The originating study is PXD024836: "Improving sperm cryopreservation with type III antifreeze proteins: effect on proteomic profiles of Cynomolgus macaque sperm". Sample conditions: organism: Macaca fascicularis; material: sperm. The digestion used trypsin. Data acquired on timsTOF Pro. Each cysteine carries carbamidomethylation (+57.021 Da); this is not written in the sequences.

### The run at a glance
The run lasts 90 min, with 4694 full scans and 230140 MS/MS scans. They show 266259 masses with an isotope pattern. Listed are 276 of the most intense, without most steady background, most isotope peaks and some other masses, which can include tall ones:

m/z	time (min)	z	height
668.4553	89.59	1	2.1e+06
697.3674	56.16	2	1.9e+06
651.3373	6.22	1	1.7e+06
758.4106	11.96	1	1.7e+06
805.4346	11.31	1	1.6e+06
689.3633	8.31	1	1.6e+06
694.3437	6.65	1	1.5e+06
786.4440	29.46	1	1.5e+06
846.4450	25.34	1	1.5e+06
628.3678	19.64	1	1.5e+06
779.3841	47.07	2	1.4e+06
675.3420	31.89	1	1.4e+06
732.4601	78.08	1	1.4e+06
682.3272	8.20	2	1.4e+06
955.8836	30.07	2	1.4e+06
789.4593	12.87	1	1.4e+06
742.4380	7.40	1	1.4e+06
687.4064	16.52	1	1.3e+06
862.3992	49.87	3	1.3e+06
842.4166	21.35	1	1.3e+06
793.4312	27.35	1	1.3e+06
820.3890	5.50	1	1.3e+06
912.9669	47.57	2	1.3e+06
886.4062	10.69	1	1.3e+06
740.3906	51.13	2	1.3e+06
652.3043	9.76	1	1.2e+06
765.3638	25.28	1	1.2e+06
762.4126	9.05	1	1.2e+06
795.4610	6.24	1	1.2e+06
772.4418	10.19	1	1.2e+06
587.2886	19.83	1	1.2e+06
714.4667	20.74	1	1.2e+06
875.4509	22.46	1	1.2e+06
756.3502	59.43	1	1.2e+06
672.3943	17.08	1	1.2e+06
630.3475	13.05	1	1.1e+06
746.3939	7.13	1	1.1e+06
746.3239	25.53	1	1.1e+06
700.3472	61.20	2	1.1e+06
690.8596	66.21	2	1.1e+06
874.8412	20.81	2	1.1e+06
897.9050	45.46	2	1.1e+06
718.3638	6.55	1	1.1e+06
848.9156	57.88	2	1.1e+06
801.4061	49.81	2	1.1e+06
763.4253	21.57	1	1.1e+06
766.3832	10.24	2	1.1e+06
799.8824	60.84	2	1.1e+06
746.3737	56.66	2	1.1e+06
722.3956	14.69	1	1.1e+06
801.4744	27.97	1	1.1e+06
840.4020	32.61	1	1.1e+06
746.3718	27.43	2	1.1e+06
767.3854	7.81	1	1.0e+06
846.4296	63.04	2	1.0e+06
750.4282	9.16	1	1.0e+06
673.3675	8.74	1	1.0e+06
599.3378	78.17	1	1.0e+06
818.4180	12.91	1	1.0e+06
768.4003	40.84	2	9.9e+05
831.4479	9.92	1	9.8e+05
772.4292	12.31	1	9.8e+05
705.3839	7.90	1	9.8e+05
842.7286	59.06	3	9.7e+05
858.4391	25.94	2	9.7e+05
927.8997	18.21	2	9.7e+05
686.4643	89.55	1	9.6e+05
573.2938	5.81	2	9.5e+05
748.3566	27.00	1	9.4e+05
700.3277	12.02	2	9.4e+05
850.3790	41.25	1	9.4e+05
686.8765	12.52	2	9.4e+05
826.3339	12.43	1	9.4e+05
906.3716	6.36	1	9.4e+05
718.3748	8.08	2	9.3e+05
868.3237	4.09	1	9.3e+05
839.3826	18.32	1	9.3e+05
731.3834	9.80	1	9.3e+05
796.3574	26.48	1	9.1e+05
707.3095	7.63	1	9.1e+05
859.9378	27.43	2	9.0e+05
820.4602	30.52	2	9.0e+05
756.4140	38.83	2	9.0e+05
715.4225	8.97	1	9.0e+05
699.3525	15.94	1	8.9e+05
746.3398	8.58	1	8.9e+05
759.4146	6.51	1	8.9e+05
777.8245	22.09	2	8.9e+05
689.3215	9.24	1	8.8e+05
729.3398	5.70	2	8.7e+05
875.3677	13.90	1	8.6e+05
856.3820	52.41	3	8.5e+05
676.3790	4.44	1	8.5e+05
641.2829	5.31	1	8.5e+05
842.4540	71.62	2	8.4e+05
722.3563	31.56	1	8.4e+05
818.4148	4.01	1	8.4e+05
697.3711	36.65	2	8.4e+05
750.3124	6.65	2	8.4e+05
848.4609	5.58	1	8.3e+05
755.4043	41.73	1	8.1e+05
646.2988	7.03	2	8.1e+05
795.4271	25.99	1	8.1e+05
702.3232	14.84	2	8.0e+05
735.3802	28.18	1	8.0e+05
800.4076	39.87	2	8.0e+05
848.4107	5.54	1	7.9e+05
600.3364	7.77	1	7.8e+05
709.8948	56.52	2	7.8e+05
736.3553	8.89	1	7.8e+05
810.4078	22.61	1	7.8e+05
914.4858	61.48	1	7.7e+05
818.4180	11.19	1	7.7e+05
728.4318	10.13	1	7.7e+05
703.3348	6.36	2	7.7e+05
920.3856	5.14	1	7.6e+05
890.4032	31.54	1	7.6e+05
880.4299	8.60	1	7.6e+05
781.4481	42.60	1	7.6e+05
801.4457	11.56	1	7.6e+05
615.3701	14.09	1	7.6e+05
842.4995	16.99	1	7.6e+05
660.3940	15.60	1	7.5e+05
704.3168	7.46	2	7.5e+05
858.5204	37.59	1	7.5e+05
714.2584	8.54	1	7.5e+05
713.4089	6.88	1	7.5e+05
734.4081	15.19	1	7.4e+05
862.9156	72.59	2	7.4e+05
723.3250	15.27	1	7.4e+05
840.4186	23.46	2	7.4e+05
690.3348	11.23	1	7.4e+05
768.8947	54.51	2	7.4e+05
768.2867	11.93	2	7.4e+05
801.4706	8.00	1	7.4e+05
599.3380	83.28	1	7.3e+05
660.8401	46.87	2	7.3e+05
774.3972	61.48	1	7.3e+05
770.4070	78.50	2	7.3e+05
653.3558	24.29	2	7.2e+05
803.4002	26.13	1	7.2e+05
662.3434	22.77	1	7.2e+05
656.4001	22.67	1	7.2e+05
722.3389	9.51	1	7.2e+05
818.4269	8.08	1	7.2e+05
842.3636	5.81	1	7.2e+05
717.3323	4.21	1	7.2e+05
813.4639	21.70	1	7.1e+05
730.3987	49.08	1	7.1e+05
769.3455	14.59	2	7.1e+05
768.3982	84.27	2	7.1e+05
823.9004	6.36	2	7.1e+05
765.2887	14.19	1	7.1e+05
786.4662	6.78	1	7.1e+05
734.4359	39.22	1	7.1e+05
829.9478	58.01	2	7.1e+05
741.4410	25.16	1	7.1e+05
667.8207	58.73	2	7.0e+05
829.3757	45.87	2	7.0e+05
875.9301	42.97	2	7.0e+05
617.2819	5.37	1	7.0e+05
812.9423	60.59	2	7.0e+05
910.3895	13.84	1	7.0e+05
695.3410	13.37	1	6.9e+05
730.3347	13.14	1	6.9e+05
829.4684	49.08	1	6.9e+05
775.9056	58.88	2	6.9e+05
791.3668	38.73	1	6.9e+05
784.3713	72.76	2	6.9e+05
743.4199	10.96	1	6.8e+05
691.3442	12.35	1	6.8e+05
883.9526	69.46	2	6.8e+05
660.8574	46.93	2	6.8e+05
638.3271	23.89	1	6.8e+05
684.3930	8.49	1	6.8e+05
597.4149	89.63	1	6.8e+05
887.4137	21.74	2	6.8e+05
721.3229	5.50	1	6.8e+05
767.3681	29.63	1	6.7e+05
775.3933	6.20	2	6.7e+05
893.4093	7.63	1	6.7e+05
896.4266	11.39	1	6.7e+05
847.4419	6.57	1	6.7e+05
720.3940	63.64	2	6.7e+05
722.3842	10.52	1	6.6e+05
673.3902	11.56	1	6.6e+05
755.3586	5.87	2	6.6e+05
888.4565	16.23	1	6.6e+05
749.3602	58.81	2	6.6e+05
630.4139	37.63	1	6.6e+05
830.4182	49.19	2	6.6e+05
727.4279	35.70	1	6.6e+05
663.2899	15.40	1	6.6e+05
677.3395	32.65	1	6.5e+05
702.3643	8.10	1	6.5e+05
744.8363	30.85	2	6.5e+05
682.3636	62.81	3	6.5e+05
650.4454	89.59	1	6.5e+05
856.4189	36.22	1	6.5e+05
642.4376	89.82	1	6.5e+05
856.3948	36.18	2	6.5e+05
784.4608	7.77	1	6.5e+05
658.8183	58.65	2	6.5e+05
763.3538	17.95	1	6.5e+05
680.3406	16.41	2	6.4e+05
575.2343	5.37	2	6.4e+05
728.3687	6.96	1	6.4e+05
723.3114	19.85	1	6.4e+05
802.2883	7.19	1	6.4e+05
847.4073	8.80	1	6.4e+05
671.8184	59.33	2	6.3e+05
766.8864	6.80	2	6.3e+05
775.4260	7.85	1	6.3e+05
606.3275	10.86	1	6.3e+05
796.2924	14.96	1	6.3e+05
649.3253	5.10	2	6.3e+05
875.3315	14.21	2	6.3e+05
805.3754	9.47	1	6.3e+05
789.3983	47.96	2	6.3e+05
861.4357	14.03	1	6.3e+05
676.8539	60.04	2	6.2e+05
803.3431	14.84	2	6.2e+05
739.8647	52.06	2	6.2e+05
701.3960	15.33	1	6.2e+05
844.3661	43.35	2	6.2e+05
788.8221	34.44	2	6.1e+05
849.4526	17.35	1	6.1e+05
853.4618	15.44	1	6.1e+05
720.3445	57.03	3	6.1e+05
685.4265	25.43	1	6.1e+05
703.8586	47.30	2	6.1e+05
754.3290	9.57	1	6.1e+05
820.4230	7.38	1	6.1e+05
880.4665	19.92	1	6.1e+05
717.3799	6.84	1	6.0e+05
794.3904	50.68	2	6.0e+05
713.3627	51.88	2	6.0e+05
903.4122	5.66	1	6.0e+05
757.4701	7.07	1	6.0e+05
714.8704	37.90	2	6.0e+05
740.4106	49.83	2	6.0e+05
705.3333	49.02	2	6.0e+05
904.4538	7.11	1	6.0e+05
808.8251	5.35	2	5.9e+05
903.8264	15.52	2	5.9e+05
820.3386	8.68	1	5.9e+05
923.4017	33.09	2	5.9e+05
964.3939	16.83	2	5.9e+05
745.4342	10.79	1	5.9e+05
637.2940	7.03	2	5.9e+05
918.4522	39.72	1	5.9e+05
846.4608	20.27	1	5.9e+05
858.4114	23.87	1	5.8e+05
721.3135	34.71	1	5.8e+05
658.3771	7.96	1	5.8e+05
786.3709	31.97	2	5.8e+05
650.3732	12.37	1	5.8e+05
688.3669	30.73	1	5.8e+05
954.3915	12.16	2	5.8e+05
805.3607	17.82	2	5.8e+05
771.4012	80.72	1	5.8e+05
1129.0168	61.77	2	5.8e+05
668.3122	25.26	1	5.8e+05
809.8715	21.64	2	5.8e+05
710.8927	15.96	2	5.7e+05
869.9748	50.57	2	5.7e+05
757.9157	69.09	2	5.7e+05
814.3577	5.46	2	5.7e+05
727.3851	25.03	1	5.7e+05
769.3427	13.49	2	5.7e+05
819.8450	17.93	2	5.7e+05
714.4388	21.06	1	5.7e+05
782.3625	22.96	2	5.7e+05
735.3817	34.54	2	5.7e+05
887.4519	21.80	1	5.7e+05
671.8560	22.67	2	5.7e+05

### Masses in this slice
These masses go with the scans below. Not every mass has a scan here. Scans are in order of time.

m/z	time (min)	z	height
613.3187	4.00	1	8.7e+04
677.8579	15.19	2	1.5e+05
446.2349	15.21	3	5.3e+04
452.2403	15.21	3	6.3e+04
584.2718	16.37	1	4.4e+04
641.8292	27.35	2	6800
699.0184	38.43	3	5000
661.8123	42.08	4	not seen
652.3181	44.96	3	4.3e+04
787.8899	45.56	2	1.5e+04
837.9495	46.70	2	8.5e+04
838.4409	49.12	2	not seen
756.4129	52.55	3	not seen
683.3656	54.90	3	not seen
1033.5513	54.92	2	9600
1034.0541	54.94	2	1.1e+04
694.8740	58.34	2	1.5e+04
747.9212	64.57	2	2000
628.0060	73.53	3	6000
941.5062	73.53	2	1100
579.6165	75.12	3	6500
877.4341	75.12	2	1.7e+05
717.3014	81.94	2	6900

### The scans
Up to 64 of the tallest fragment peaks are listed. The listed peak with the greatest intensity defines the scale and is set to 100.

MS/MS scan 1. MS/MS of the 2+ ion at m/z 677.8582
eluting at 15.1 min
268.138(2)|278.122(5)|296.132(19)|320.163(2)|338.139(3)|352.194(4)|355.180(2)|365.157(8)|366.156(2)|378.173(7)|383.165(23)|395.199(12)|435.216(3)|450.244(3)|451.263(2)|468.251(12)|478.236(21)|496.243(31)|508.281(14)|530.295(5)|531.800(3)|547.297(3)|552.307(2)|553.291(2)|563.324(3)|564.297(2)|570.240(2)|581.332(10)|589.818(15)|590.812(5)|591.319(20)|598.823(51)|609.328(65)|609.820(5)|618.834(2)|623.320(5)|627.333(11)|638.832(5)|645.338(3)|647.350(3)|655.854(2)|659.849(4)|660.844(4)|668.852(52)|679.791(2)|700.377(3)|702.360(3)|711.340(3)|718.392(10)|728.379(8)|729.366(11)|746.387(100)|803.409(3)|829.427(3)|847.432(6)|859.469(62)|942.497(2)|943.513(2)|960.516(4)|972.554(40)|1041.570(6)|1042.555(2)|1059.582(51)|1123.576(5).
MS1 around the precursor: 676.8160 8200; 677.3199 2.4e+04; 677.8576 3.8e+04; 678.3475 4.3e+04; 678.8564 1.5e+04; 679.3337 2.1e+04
Fragment assignments:
m/z 395.199: y3
m/z 508.281: y4
m/z 859.469: y7
m/z 972.554: y8
m/z 1059.582: y9
m/z 530.295: y9^2
m/z 598.823: y10^2
m/z 627.333: y11^2
m/z 296.132: b3
m/z 383.165: b4
m/z 496.243: b5
m/z 609.328: b6
m/z 746.387: b7
m/z 847.432: b8
m/z 960.516: b9
m/z 1123.576: b10
m/z 378.173: y3-NH3
m/z 729.366: y6-NH3
m/z 1041.570: y9-H2O
m/z 1042.555: y9-NH3
m/z 589.818: y10-H2O^2
m/z 278.122: b3-H2O
m/z 365.157: b4-H2O
m/z 478.236: b5-H2O
m/z 591.319: b6-H2O
m/z 728.379: b7-H2O
m/z 829.427: b8-H2O
m/z 942.497: b9-H2O
m/z 553.291: b10-H2O^2
m/z 268.138: a3
m/z 468.251: a5
m/z 581.332: a6
m/z 718.392: a7
m/z 668.852: precursor-H2O^2
m/z 352.194: int(LHT)
m/z 435.216: int(TLYG)
m/z 451.263: int(HSLL)
Top hit: TGHSLLHTLYGR
Match probability: 99%

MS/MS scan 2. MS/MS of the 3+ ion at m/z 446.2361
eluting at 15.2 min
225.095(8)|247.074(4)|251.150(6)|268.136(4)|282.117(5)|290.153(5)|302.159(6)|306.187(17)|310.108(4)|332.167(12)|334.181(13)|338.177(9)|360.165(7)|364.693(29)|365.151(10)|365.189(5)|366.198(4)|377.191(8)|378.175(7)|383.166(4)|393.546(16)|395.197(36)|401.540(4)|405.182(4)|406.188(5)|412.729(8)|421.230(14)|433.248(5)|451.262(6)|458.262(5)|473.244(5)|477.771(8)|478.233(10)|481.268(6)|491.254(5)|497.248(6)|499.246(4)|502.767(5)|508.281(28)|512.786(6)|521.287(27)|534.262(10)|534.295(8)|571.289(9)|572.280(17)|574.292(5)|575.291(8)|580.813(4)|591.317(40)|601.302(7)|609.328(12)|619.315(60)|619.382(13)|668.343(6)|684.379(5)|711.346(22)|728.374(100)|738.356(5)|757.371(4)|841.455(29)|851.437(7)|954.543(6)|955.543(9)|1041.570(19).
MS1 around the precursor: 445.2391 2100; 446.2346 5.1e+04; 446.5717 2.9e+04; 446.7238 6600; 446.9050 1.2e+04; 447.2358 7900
Relative to scan 1, this peptide measures about 18.02 Da lighter. Recurring here: scan 1's b4, b6, y3 and y4. Shifted by that mass, divided by the ion's charge: scan 1's y7 to 841.455, y8 to 954.543, y9 to 1041.570, y9^2 to 521.287.
Fragment assignments:
m/z 395.197: y3
m/z 508.281: y4
m/z 591.317: y5
m/z 728.374: y6
m/z 364.693: y6^2
m/z 841.455: y7
m/z 421.230: y7^2
m/z 954.543: y8
m/z 477.771: y8^2
m/z 1041.570: y9
m/z 521.287: y9^2
m/z 393.546: y10^3
m/z 383.166: b4
m/z 609.328: b6
m/z 377.191: y3-H2O
m/z 378.175: y3-NH3
m/z 491.254: y4-NH3
m/z 574.292: y5-NH3
m/z 711.346: y6-NH3
m/z 580.813: y10-H2O^2
m/z 365.151: b4-H2O
m/z 478.233: b5-H2O
m/z 268.136: a3
m/z 225.095: int(HS)
m/z 282.117: int(GHS)
m/z 334.181: int(LHT[-18.0106])
m/z 338.177: int(HSL)
m/z 451.262: int(HSLL)
m/z 497.248: int(HT[-18.0106]LY)
Top hit: TGHSLLHT[-18.0106]LYGR
Match probability: 90%

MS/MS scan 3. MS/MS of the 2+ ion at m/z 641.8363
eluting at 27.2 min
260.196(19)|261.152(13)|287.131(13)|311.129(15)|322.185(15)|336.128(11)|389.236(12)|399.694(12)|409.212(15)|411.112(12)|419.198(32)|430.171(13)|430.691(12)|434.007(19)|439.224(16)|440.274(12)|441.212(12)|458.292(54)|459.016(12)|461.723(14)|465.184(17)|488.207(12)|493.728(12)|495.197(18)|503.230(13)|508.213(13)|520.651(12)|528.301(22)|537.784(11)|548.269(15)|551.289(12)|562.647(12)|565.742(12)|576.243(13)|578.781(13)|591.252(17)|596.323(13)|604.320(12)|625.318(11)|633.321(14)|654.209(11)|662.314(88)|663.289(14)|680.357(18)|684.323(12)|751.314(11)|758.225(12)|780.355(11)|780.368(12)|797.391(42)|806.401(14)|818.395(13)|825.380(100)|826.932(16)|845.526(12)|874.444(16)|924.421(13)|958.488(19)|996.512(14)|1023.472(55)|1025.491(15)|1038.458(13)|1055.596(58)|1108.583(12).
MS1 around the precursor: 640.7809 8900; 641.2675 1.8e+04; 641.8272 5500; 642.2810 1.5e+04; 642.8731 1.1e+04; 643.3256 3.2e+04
Fragment assignments:
m/z 260.196: y2
m/z 458.292: y4
m/z 419.198: b3
m/z 662.314: b6
m/z 825.380: b7
m/z 461.723: b8^2
m/z 1023.472: b9
m/z 440.274: y4-H2O
m/z 604.320: y5-NH3
m/z 1108.583: y10-H2O
m/z 503.230: b9-H2O^2
m/z 633.321: precursor-NH3^2
Top hit: RFDVSGYPTIK
Match probability: 50%
Other contenders: RFDVSGYPTLK (50%)

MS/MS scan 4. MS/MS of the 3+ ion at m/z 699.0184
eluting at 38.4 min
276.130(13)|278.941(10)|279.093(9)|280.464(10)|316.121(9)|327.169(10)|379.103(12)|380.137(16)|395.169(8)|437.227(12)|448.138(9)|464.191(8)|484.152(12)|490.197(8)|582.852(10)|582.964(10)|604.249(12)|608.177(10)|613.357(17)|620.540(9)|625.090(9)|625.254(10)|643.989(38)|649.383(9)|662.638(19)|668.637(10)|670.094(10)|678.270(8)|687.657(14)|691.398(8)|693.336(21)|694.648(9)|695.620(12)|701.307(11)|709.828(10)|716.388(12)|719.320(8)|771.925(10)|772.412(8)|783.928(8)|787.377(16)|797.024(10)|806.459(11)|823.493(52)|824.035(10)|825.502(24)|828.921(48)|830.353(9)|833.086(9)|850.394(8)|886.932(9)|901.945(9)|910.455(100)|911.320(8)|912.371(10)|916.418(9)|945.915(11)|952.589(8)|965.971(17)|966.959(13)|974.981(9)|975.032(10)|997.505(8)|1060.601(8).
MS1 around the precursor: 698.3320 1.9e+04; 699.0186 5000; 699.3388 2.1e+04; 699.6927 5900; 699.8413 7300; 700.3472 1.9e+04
Fragment assignments:
m/z 613.357: y6
m/z 823.493: y8
m/z 828.921: y15^2
m/z 910.455: y16^2
m/z 276.130: b2
m/z 806.459: y8-NH3
m/z 901.945: y16-NH3^2
m/z 693.336: precursor-NH3^3
m/z 380.137: int(YDT)
Top hit: FQYDTLCESKPLAQGPLK
Match probability: 80%

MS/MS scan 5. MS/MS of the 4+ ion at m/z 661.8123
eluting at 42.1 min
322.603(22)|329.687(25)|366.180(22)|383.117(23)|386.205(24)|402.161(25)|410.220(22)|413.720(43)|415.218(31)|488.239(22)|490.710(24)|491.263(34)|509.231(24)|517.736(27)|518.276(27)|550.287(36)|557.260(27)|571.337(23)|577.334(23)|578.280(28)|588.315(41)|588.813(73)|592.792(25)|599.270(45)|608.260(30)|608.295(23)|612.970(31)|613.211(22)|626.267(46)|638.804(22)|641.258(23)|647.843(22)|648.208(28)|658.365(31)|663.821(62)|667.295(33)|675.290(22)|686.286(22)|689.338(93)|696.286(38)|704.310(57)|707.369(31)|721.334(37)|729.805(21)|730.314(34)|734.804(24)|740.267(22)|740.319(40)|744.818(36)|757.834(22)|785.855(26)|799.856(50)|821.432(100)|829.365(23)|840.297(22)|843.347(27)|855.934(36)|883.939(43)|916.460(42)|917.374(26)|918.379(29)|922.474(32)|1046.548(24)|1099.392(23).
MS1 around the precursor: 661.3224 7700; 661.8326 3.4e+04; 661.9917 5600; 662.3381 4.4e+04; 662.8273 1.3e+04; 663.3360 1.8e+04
Fragment assignments:
m/z 571.337: y5
m/z 658.365: y6
m/z 329.687: y6^2
m/z 821.432: y7
m/z 1046.548: y9
m/z 883.939: y15^2
m/z 799.856: b14^2
m/z 626.267: b6-H2O
m/z 917.374: b9-H2O
m/z 918.379: b9-NH3
m/z 734.804: b13-NH3^2
Top hit: AQGHSYFSGFEHHIPQYSLDVPK
Match probability: 60%

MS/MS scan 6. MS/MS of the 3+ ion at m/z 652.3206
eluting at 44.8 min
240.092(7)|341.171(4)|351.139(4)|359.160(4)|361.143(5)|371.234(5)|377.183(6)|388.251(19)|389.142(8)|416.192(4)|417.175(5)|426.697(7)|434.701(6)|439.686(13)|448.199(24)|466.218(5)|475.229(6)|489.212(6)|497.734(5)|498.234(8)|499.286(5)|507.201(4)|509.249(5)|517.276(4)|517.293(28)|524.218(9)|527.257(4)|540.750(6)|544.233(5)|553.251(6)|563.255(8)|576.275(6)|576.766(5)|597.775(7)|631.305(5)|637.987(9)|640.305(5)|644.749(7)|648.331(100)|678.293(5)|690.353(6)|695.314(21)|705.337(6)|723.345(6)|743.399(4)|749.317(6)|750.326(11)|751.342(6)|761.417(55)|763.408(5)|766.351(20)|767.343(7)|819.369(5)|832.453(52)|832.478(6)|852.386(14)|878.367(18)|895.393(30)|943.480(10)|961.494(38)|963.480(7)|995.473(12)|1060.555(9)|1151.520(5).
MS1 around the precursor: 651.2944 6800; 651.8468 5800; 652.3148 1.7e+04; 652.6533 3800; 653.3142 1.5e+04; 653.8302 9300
Fragment assignments:
m/z 388.251: y3
m/z 517.293: y4
m/z 648.331: y5
m/z 761.417: y6
m/z 832.453: y7
m/z 961.494: y8
m/z 1060.555: y9
m/z 524.218: b5
m/z 695.314: b6
m/z 766.351: b7
m/z 895.393: b8
m/z 448.199: b8^2
m/z 497.734: b9^2
m/z 597.775: b11^2
m/z 499.286: y4-H2O
m/z 631.305: y5-NH3
m/z 743.399: y6-H2O
m/z 943.480: y8-H2O
m/z 678.293: b6-NH3
m/z 878.367: b8-NH3
m/z 439.686: b8-NH3^2
m/z 553.251: b10-H2O^2
m/z 389.142: int(MEQ)
Top hit: SGNQHK[+43.0058]AEVEAIMEQLK
Match probability: 90%

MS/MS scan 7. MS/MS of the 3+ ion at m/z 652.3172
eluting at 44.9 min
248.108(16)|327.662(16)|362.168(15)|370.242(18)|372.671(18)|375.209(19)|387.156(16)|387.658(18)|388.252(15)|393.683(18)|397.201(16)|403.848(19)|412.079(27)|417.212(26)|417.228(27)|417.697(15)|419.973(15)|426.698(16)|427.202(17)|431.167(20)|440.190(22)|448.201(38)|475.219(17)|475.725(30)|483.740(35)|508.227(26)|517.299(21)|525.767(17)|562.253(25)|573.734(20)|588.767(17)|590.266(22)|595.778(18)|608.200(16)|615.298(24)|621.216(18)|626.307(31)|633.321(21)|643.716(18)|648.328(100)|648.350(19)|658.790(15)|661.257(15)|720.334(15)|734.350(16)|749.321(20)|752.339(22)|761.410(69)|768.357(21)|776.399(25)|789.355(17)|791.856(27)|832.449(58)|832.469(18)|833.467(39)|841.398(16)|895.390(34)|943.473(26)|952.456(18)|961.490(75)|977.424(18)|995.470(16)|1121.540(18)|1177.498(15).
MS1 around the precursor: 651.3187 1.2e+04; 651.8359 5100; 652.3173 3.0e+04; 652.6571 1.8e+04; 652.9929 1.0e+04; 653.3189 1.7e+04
The same precursor as scan 6 and at about the same time. The peaks in common include that scan's b8, b8^2, y3, y4, y5, y6, y7 and y8.
Fragment assignments:
m/z 388.252: y3
m/z 517.299: y4
m/z 648.328: y5
m/z 761.410: y6
m/z 832.469: y7
m/z 961.490: y8
m/z 387.156: b4
m/z 895.390: b8
m/z 448.201: b8^2
m/z 562.253: b10^2
m/z 370.242: y3-H2O
m/z 943.473: y8-H2O
m/z 776.399: y13-NH3^2
m/z 749.321: b7-NH3
m/z 977.424: b9-NH3
m/z 1177.498: b11-NH3
m/z 588.767: b11-H2O^2
Top hit: SGNQHK[+43.0058]AEVEAIMEQLK
Match probability: 55%
Other contenders: [+43.0058]-SGNQHKAEVEAIMEQLK (20%)

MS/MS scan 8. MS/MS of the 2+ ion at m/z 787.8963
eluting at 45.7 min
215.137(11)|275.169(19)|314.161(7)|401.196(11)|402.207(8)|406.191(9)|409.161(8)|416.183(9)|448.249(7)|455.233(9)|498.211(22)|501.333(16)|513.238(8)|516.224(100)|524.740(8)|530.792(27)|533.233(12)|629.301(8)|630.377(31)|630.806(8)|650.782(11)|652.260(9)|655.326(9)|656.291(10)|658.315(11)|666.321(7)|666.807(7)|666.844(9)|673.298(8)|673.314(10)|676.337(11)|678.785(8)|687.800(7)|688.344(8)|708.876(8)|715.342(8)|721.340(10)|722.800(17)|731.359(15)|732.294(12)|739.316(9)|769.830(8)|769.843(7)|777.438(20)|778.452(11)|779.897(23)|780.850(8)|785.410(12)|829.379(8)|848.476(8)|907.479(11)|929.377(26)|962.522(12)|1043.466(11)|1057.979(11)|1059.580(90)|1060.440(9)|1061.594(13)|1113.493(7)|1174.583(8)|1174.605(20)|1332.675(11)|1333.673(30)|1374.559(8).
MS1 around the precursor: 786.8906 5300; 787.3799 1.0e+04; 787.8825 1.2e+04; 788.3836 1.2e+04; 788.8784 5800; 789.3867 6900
Fragment assignments:
m/z 275.169: y2
m/z 501.333: y4
m/z 630.377: y5
m/z 777.438: y6
m/z 848.476: y7
m/z 962.522: y8
m/z 1059.580: y9
m/z 1174.605: y10
m/z 1332.675: y12
m/z 666.844: y12^2
m/z 731.359: y13^2
m/z 401.196: b4
m/z 516.224: b5
m/z 658.315: y12-NH3^2
m/z 498.211: b5-H2O
m/z 215.137: a2
Top hit: LEASDPNAFELIQK
Match probability: 99%

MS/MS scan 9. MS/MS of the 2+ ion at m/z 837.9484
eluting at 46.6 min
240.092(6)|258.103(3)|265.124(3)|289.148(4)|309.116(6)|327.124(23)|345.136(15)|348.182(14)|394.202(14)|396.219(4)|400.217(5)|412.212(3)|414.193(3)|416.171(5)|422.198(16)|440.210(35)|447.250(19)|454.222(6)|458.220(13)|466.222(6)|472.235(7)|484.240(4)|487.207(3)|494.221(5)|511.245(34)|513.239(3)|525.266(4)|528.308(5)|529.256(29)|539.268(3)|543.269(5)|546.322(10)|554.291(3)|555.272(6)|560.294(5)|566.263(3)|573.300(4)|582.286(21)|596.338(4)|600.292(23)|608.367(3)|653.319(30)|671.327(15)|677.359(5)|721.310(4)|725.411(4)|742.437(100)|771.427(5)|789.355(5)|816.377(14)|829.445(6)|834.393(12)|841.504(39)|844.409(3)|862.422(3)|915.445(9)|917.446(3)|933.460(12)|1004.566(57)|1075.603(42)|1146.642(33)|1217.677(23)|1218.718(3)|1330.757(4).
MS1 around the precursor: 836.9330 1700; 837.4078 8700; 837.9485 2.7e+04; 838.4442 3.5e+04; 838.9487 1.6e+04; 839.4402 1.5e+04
Fragment assignments:
m/z 348.182: y3
m/z 447.250: y4
m/z 546.322: y5
m/z 742.437: y7
m/z 841.504: y8
m/z 1004.566: y9
m/z 1075.603: y10
m/z 1146.642: y11
m/z 1217.677: y12
m/z 1330.757: y13
m/z 258.103: b2
m/z 345.136: b3
m/z 458.220: b4
m/z 529.256: b5
m/z 600.292: b6
m/z 671.327: b7
m/z 834.393: b8
m/z 933.460: b9
m/z 528.308: y5-H2O
m/z 725.411: y7-NH3
m/z 240.092: b2-H2O
m/z 327.124: b3-H2O
m/z 440.210: b4-H2O
m/z 511.245: b5-H2O
m/z 582.286: b6-H2O
m/z 653.319: b7-H2O
m/z 816.377: b8-H2O
m/z 915.445: b9-H2O
m/z 400.217: int(QSLA)
m/z 596.338: int(PVVVNS)
Top hit: EQSLAAAYVPVVVNSK
Match probability: 99%

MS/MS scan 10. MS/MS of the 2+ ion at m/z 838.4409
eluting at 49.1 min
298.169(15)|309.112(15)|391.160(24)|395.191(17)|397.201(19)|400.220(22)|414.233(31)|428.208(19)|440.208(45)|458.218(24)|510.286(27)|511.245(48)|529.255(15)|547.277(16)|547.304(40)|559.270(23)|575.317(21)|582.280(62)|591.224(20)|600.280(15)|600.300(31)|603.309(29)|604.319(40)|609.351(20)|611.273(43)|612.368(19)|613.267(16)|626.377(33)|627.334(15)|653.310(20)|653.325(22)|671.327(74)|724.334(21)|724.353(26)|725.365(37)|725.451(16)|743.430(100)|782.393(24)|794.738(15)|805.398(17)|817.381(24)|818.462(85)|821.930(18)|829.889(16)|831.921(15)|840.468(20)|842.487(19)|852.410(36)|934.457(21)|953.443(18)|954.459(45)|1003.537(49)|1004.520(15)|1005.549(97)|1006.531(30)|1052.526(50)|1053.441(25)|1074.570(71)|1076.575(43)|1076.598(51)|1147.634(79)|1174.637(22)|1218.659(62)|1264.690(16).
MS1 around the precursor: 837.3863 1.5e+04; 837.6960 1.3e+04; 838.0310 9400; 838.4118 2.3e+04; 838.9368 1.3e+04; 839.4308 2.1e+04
Relative to scan 9, this peptide measures about 0.99 Da heavier. The peaks in common include that scan's b4, b5, b6 and b7. Moved by the same mass: scan 9's y5 to 547.304, y7 to 743.430, y8 to 842.487, y9 to 1005.549, y10 to 1076.598.
Fragment assignments:
m/z 547.304: y5
m/z 743.430: y7
m/z 842.487: y8
m/z 1005.549: y9
m/z 1076.598: y10
m/z 1147.634: y11
m/z 1218.659: y12
m/z 458.218: b4
m/z 529.255: b5
m/z 600.300: b6
m/z 671.327: b7
m/z 440.208: b4-H2O
m/z 511.245: b5-H2O
m/z 582.280: b6-H2O
m/z 653.325: b7-H2O
m/z 510.286: int(PVVVN[+0.9840])
Top hit: EQSLAAAYVPVVVN[+0.9840]SK
Match probability: 85%

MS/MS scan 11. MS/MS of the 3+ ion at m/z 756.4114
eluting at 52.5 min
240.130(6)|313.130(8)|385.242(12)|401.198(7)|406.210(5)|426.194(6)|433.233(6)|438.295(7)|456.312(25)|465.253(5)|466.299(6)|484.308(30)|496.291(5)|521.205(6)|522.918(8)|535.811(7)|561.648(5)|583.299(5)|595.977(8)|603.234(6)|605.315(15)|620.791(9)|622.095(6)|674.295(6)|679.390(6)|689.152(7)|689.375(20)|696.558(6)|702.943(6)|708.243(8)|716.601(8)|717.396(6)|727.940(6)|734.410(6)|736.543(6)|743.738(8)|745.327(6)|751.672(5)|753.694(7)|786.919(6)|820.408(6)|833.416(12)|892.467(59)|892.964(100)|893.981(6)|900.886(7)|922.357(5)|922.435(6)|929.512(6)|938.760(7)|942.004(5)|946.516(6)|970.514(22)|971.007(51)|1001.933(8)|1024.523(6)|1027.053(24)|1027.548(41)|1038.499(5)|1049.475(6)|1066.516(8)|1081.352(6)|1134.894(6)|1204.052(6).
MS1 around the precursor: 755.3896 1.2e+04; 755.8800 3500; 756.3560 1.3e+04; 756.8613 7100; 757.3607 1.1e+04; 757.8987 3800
Fragment assignments:
m/z 433.233: y4
m/z 605.315: y6
m/z 946.516: y9
m/z 786.919: y14^2
m/z 892.467: y16^2
m/z 942.004: y17^2
m/z 970.514: y18^2
m/z 1027.053: y19^2
m/z 385.242: b4
m/z 484.308: b5
m/z 465.253: y9-NH3^2
m/z 466.299: b5-H2O
m/z 456.312: a5
m/z 401.198: int(DITA)
m/z 892.964: y16^2 13C
m/z 1027.548: y19^2 13C
Top hit: TLLGVPNKPLQCLDITATGQK
Match probability: 90%

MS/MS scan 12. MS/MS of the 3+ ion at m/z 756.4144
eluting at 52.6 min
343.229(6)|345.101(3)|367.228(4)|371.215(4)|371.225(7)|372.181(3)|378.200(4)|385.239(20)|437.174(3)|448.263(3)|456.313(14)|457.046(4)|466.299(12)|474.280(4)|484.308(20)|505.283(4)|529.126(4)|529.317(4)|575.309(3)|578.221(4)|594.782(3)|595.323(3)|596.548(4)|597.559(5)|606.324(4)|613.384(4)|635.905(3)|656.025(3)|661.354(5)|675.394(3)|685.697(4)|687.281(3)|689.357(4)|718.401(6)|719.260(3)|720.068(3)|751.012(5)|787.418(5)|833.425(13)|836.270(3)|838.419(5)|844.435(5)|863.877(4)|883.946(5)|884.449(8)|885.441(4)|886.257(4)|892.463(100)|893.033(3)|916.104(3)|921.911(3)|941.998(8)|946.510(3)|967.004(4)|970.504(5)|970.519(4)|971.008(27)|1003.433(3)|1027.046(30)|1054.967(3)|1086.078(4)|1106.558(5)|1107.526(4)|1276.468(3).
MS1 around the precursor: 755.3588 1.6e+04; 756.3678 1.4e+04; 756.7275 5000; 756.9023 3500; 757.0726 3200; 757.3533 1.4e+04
Same precursor as scan 11 and at about the same time. Recurring here: scan 11's b4, b5, y9, y16^2, y17^2, y18^2 and y19^2.
Fragment assignments:
m/z 718.401: y7
m/z 833.425: y8
m/z 946.510: y9
m/z 892.463: y16^2
m/z 941.998: y17^2
m/z 970.504: y18^2
m/z 1027.046: y19^2
m/z 385.239: b4
m/z 484.308: b5
m/z 661.354: b12^2
m/z 883.946: y16-NH3^2
m/z 367.228: b4-H2O
m/z 466.299: b5-H2O
m/z 456.313: a5
m/z 884.449: y16-NH3^2 13C
Top hit: TLLGVPNKPLQCLDITATGQK
Match probability: 90%

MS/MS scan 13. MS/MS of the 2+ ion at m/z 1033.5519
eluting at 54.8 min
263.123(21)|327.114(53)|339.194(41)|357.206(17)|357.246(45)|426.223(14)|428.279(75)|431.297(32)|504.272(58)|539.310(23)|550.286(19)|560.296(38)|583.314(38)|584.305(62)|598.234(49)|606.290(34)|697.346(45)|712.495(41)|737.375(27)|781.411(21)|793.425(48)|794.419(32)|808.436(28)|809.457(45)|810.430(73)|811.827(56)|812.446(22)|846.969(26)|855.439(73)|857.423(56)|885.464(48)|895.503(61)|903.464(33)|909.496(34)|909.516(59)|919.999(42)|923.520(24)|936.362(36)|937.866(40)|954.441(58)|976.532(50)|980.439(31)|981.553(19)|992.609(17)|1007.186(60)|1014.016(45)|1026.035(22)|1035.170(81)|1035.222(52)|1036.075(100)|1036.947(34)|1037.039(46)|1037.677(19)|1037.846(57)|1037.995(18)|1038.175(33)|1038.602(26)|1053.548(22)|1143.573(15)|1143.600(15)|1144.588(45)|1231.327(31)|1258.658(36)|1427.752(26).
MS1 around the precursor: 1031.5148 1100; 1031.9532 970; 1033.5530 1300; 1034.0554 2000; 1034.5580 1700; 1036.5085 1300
Fragment assignments:
m/z 357.246: y3
m/z 428.279: y4
m/z 808.436: y8
m/z 909.496: y9
m/z 1143.600: y11
m/z 357.206: b3
m/z 583.314: b5
m/z 697.346: b6
m/z 810.430: b7
m/z 923.520: b8
m/z 1258.658: b11
m/z 855.439: b16^2
m/z 339.194: b3-H2O
Top hit: DLKPENLLYATPAPDAPLK
Match probability: 99%

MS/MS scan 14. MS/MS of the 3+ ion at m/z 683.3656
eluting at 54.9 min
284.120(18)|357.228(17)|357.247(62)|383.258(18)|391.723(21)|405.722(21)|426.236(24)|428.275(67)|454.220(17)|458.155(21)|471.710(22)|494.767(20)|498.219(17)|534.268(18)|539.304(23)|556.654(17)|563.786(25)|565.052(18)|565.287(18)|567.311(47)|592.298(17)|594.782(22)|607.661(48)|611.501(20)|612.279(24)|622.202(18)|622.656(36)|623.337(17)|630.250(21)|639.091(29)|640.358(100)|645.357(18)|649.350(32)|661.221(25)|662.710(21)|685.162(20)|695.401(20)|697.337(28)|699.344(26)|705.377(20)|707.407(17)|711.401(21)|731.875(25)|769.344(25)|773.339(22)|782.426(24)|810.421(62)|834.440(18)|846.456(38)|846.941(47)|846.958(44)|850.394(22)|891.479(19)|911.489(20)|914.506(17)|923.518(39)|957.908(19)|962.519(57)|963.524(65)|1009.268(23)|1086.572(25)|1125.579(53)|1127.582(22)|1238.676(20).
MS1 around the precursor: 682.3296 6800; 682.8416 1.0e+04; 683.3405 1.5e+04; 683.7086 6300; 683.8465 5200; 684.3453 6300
Fragment assignments:
m/z 357.247: y3
m/z 428.275: y4
m/z 640.358: y6
m/z 711.401: y7
m/z 891.479: y9
m/z 962.519: y10
m/z 1125.579: y11
m/z 1238.676: y12
m/z 846.456: y16^2
m/z 697.337: b6
m/z 810.421: b7
m/z 405.722: b7^2
m/z 923.518: b8
m/z 1086.572: b9
m/z 623.337: y6-NH3
m/z 565.287: b5-H2O
m/z 284.120: int(APD)
m/z 567.311: int(PENLL)
m/z 846.958: y16^2 13C
m/z 963.524: y10 13C
Top hit: DLKPENLLYAT[-18.0106]PAPDAPLK
Match probability: 40%

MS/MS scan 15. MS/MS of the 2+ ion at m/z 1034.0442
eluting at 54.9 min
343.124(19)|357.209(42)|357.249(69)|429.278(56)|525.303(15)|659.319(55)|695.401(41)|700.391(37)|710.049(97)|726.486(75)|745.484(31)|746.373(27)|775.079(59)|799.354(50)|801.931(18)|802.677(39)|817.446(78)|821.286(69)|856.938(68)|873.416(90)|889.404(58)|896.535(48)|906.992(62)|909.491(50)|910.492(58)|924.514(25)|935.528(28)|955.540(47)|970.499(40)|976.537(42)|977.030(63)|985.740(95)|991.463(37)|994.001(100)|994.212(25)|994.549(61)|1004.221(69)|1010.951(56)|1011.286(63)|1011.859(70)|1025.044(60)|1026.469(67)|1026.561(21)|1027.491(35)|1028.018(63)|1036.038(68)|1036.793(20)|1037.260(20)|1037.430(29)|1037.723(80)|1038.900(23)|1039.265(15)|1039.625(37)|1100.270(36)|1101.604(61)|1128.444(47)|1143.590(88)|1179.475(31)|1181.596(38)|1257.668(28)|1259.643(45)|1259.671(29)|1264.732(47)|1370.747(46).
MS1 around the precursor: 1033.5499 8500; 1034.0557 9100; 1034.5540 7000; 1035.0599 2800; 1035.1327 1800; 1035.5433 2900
Fragment assignments: no ion series assigned
Top hit: not identified

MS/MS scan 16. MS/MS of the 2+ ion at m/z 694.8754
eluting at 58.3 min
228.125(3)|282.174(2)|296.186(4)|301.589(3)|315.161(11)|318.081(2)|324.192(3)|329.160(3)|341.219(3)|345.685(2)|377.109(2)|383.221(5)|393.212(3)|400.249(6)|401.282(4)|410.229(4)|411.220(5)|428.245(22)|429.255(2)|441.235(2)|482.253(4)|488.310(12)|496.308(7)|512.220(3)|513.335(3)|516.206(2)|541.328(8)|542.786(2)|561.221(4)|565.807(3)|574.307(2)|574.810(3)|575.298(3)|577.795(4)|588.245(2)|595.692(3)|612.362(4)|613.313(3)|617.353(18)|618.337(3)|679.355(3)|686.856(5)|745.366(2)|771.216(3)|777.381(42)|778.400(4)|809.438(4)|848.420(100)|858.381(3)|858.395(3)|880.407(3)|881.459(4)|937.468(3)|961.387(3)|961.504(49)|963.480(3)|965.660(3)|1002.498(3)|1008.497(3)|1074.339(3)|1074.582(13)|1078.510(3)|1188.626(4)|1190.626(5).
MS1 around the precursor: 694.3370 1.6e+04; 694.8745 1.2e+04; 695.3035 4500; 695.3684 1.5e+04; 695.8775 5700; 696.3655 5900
Fragment assignments:
m/z 401.282: y3
m/z 488.310: y4
m/z 617.353: y5
m/z 777.381: y6
m/z 848.420: y7
m/z 961.504: y8
m/z 1074.582: y9
m/z 1188.626: y10
m/z 315.161: b3
m/z 428.245: b4
m/z 541.328: b5
m/z 612.362: b6
m/z 410.229: b4-H2O
m/z 411.220: b4-NH3
m/z 400.249: a4
m/z 513.335: a5
m/z 377.109: int(CES)
Top hit: SLNLLACESLLR
Match probability: 99%

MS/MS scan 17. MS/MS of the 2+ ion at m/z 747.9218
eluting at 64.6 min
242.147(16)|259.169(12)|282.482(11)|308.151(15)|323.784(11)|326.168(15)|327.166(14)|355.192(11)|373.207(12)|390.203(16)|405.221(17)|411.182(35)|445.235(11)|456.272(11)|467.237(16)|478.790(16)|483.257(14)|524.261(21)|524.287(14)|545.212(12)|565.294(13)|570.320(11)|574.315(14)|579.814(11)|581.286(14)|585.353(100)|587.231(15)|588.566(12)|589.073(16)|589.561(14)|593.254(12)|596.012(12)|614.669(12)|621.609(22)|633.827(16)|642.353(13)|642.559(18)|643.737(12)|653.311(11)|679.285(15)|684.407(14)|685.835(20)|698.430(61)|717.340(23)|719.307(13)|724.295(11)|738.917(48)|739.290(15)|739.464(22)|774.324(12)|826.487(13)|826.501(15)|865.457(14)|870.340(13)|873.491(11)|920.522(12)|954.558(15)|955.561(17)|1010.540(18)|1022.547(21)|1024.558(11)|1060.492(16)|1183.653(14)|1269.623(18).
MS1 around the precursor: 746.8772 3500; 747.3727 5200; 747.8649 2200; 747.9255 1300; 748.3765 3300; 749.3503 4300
Fragment assignments:
m/z 585.353: y5
m/z 826.501: y7
m/z 954.558: y8
m/z 242.147: b2
m/z 411.182: b4-NH3
m/z 738.917: precursor-H2O^2
m/z 326.168: int(LPD)
m/z 955.561: y8 13C
Top hit: QLADLQQLPDILK
Match probability: 45%

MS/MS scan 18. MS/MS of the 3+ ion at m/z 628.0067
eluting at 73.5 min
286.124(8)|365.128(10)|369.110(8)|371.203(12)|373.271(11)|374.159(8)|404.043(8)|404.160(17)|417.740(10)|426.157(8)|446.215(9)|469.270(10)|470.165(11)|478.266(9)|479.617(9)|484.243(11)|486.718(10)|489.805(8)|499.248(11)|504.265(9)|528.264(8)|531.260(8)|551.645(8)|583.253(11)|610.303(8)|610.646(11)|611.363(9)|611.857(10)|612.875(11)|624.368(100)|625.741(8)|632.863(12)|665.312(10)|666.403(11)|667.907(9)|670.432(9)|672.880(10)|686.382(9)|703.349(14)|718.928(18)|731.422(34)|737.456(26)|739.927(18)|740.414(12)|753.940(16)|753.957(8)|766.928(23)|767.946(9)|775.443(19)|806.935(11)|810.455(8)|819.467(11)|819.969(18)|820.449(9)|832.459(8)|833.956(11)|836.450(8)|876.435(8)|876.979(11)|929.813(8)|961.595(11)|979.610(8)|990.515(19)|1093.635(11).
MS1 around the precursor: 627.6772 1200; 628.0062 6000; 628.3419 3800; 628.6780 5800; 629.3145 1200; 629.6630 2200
Fragment assignments:
m/z 373.271: y3
m/z 624.368: y5
m/z 737.456: y6
m/z 489.805: y8^2
m/z 1093.635: y9
m/z 632.863: y10^2
m/z 739.927: y12^2
m/z 775.443: y13^2
m/z 404.160: b4
m/z 731.422: y12-NH3^2
m/z 766.928: y13-NH3^2
m/z 832.459: y14-NH3^2
Top hit: SNMATLK[+43.0058]DQLIHNLLK
Match probability: 40%

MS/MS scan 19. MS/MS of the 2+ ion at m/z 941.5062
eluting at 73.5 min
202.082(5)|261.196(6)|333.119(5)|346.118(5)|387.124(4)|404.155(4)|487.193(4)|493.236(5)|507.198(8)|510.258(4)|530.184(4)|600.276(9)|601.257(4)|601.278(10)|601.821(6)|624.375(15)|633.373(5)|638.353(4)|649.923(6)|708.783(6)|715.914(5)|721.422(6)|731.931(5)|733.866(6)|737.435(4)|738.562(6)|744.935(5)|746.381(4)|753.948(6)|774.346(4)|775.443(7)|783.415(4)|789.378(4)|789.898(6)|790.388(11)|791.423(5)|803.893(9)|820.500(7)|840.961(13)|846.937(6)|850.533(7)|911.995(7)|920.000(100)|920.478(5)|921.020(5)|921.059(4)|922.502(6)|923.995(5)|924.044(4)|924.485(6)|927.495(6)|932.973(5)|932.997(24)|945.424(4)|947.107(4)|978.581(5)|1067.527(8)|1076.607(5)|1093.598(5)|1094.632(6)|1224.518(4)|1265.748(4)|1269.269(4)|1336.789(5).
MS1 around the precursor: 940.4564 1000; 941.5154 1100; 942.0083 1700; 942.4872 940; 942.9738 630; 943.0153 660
Fragment assignments:
m/z 624.375: y5
m/z 850.533: y7
m/z 978.581: y8
m/z 775.443: y13^2
m/z 840.961: y14^2
m/z 202.082: b2
m/z 333.119: b3
m/z 404.155: b4
m/z 789.378: b7
m/z 1076.607: y9-NH3
m/z 387.124: b4-NH3
m/z 487.193: b5-H2O
m/z 600.276: b6-H2O
m/z 601.257: b6-NH3
m/z 746.381: b13-H2O^2
m/z 932.997: precursor-NH3^2
Top hit: SNMATLK[+43.0058]DQLIHNLLK
Match probability: 40%

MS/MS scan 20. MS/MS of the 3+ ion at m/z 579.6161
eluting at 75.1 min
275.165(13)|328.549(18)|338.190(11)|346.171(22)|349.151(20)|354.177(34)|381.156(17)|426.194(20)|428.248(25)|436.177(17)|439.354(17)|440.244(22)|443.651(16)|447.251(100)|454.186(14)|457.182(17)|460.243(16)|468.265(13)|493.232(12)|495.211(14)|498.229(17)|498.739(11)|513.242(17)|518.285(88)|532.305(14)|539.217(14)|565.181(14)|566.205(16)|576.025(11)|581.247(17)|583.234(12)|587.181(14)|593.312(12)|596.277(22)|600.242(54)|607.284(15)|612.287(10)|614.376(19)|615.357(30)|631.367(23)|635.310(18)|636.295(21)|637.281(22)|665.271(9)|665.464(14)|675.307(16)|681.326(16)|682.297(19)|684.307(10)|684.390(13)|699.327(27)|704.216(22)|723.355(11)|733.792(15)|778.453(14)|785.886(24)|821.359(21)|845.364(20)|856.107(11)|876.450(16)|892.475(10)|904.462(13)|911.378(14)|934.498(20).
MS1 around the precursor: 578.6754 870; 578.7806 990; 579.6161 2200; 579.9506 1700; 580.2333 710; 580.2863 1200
Fragment assignments:
m/z 275.165: y3
m/z 447.251: y5
m/z 518.285: y6
m/z 631.367: y7
m/z 778.453: y8
m/z 892.475: y9
m/z 454.186: b4
m/z 583.234: b5
m/z 682.297: b6
m/z 845.364: b7
m/z 436.177: b4-H2O
m/z 566.205: b5-NH3
m/z 665.271: b6-NH3
m/z 426.194: a4
Top hit: DIN[-17.0265]QEVYNFLATAGAK
Match probability: 45%
Other contenders: DINQ[-17.0265]EVYNFLATAGAK (30%)

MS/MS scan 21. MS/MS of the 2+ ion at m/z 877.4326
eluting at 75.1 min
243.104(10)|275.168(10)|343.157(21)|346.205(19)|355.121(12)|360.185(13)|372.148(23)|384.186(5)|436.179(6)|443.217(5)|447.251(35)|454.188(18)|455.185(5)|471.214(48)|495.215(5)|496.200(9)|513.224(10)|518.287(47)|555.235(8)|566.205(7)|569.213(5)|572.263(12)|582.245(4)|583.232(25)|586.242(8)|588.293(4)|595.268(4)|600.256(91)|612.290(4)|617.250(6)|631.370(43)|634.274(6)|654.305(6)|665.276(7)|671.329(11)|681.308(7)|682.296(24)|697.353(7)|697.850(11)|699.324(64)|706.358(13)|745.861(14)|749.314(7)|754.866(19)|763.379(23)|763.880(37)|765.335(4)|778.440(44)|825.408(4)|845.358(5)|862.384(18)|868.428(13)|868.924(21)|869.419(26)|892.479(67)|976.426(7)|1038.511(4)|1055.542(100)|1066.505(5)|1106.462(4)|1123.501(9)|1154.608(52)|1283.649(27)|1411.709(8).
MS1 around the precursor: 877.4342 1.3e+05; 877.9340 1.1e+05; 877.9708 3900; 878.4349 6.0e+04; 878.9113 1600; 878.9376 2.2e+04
Fragment assignments:
m/z 275.168: y3
m/z 346.205: y4
m/z 447.251: y5
m/z 518.287: y6
m/z 631.370: y7
m/z 778.440: y8
m/z 892.479: y9
m/z 1055.542: y10
m/z 1154.608: y11
m/z 1283.649: y12
m/z 1411.709: y13
m/z 706.358: y13^2
m/z 763.379: y14^2
m/z 343.157: b3
m/z 471.214: b4
m/z 600.256: b5
m/z 699.324: b6
m/z 862.384: b7
m/z 976.426: b8
m/z 1123.501: b9
m/z 1038.511: y10-NH3
m/z 697.353: y13-H2O^2
m/z 697.850: y13-NH3^2
m/z 754.866: y14-NH3^2
m/z 454.188: b4-NH3
m/z 582.245: b5-H2O
m/z 583.232: b5-NH3
m/z 681.308: b6-H2O
m/z 682.296: b6-NH3
m/z 845.358: b7-NH3
m/z 1106.462: b9-NH3
m/z 443.217: a4
m/z 572.263: a5
m/z 671.329: a6
m/z 868.428: precursor-H2O^2
m/z 868.924: precursor-NH3^2
m/z 243.104: int(NQ)
m/z 372.148: int(NQE)
m/z 763.880: y14^2 13C
m/z 869.419: precursor-NH3^2 13C
Top hit: DINQEVYNFLATAGAK
Match probability: 99%

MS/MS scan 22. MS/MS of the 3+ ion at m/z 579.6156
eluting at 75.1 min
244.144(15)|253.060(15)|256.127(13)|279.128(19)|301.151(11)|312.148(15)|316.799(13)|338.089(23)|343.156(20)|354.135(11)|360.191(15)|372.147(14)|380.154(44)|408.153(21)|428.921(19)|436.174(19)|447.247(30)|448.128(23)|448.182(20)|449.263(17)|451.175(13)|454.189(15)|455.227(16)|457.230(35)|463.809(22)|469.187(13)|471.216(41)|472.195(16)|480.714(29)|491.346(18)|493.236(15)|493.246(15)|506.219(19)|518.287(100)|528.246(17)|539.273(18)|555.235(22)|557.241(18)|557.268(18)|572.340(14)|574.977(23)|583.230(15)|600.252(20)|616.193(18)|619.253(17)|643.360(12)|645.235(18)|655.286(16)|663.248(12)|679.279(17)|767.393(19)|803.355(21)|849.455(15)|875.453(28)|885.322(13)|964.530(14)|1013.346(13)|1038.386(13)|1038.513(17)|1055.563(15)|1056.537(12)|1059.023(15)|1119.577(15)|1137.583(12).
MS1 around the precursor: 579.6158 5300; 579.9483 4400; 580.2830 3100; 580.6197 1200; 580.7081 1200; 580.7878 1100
Fragment assignments:
m/z 447.247: y5
m/z 518.287: y6
m/z 875.453: y9
m/z 1038.513: y10
m/z 1137.583: y11
m/z 343.156: b3
m/z 471.216: b4
m/z 600.252: b5
m/z 1119.577: y11-H2O
m/z 454.189: b4-NH3
m/z 583.230: b5-NH3
m/z 354.135: int(NQE-H2O)
m/z 372.147: int(NQE)
m/z 408.153: int(YN[-17.0265]F)
Top hit: DINQEVYN[-17.0265]FLATAGAK
Match probability: 40%

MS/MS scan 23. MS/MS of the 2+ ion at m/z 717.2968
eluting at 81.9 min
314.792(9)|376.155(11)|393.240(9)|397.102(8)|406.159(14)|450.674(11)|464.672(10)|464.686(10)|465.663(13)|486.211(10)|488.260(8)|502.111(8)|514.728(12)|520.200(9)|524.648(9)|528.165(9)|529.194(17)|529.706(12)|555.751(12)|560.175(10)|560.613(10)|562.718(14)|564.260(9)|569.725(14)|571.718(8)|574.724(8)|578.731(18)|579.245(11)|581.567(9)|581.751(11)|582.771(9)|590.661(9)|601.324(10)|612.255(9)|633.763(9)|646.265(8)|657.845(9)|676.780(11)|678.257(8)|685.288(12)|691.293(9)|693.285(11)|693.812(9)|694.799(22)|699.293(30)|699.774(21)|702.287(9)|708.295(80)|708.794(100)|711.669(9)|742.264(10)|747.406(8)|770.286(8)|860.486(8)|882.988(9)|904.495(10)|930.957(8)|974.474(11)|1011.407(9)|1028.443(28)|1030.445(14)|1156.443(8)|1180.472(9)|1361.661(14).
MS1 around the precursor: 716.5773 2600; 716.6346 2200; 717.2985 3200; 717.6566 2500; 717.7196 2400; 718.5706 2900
Fragment assignments:
m/z 406.159: y5
m/z 678.257: y9
m/z 486.211: b4
m/z 685.288: b7
m/z 1028.443: b12
m/z 1011.407: b12-NH3
m/z 708.295: precursor-H2O^2
m/z 708.794: precursor-NH3^2
Top hit: MEQPGAAASGAGGGSGE
Match probability: 45%

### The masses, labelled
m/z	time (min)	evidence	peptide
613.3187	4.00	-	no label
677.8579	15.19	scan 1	TGHSLLHTLYGR
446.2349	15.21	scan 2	TGHSLLHT[-18.0106]LYGR
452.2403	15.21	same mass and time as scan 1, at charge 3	TGHSLLHTLYGR
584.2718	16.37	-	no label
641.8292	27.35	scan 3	RFDVSGYPTIK (I or L uncertain)
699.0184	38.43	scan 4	FQYDTLCESKPLAQGPLK (uncertain)
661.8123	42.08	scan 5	AQGHSYFSGFEHHIPQYSLDVPK (uncertain)
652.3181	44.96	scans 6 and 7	SGNQHK[+43.0058]AEVEAIMEQLK
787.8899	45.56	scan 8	LEASDPNAFELIQK
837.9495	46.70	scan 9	EQSLAAAYVPVVVNSK
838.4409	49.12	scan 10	EQSLAAAYVPVVVN[+0.9840]SK
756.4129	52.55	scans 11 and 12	TLLGVPNKPLQCLDITATGQK
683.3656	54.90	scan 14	DLKPENLLYAT[-18.0106]PAPDAPLK (only a guess)
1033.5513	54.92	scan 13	DLKPENLLYATPAPDAPLK
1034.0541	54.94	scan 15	no label
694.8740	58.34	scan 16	SLNLLACESLLR
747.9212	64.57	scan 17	QLADLQQLPDILK (only a guess)
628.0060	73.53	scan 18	SNMATLK[+43.0058]DQLIHNLLK (only a guess)
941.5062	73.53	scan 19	SNMATLK[+43.0058]DQLIHNLLK (only a guess)
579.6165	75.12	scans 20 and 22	DIN[-17.0265]QEVYNFLATAGAK (only a guess)
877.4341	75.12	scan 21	DINQEVYNFLATAGAK
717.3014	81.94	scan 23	MEQPGAAASGAGGGSGE (only a guess)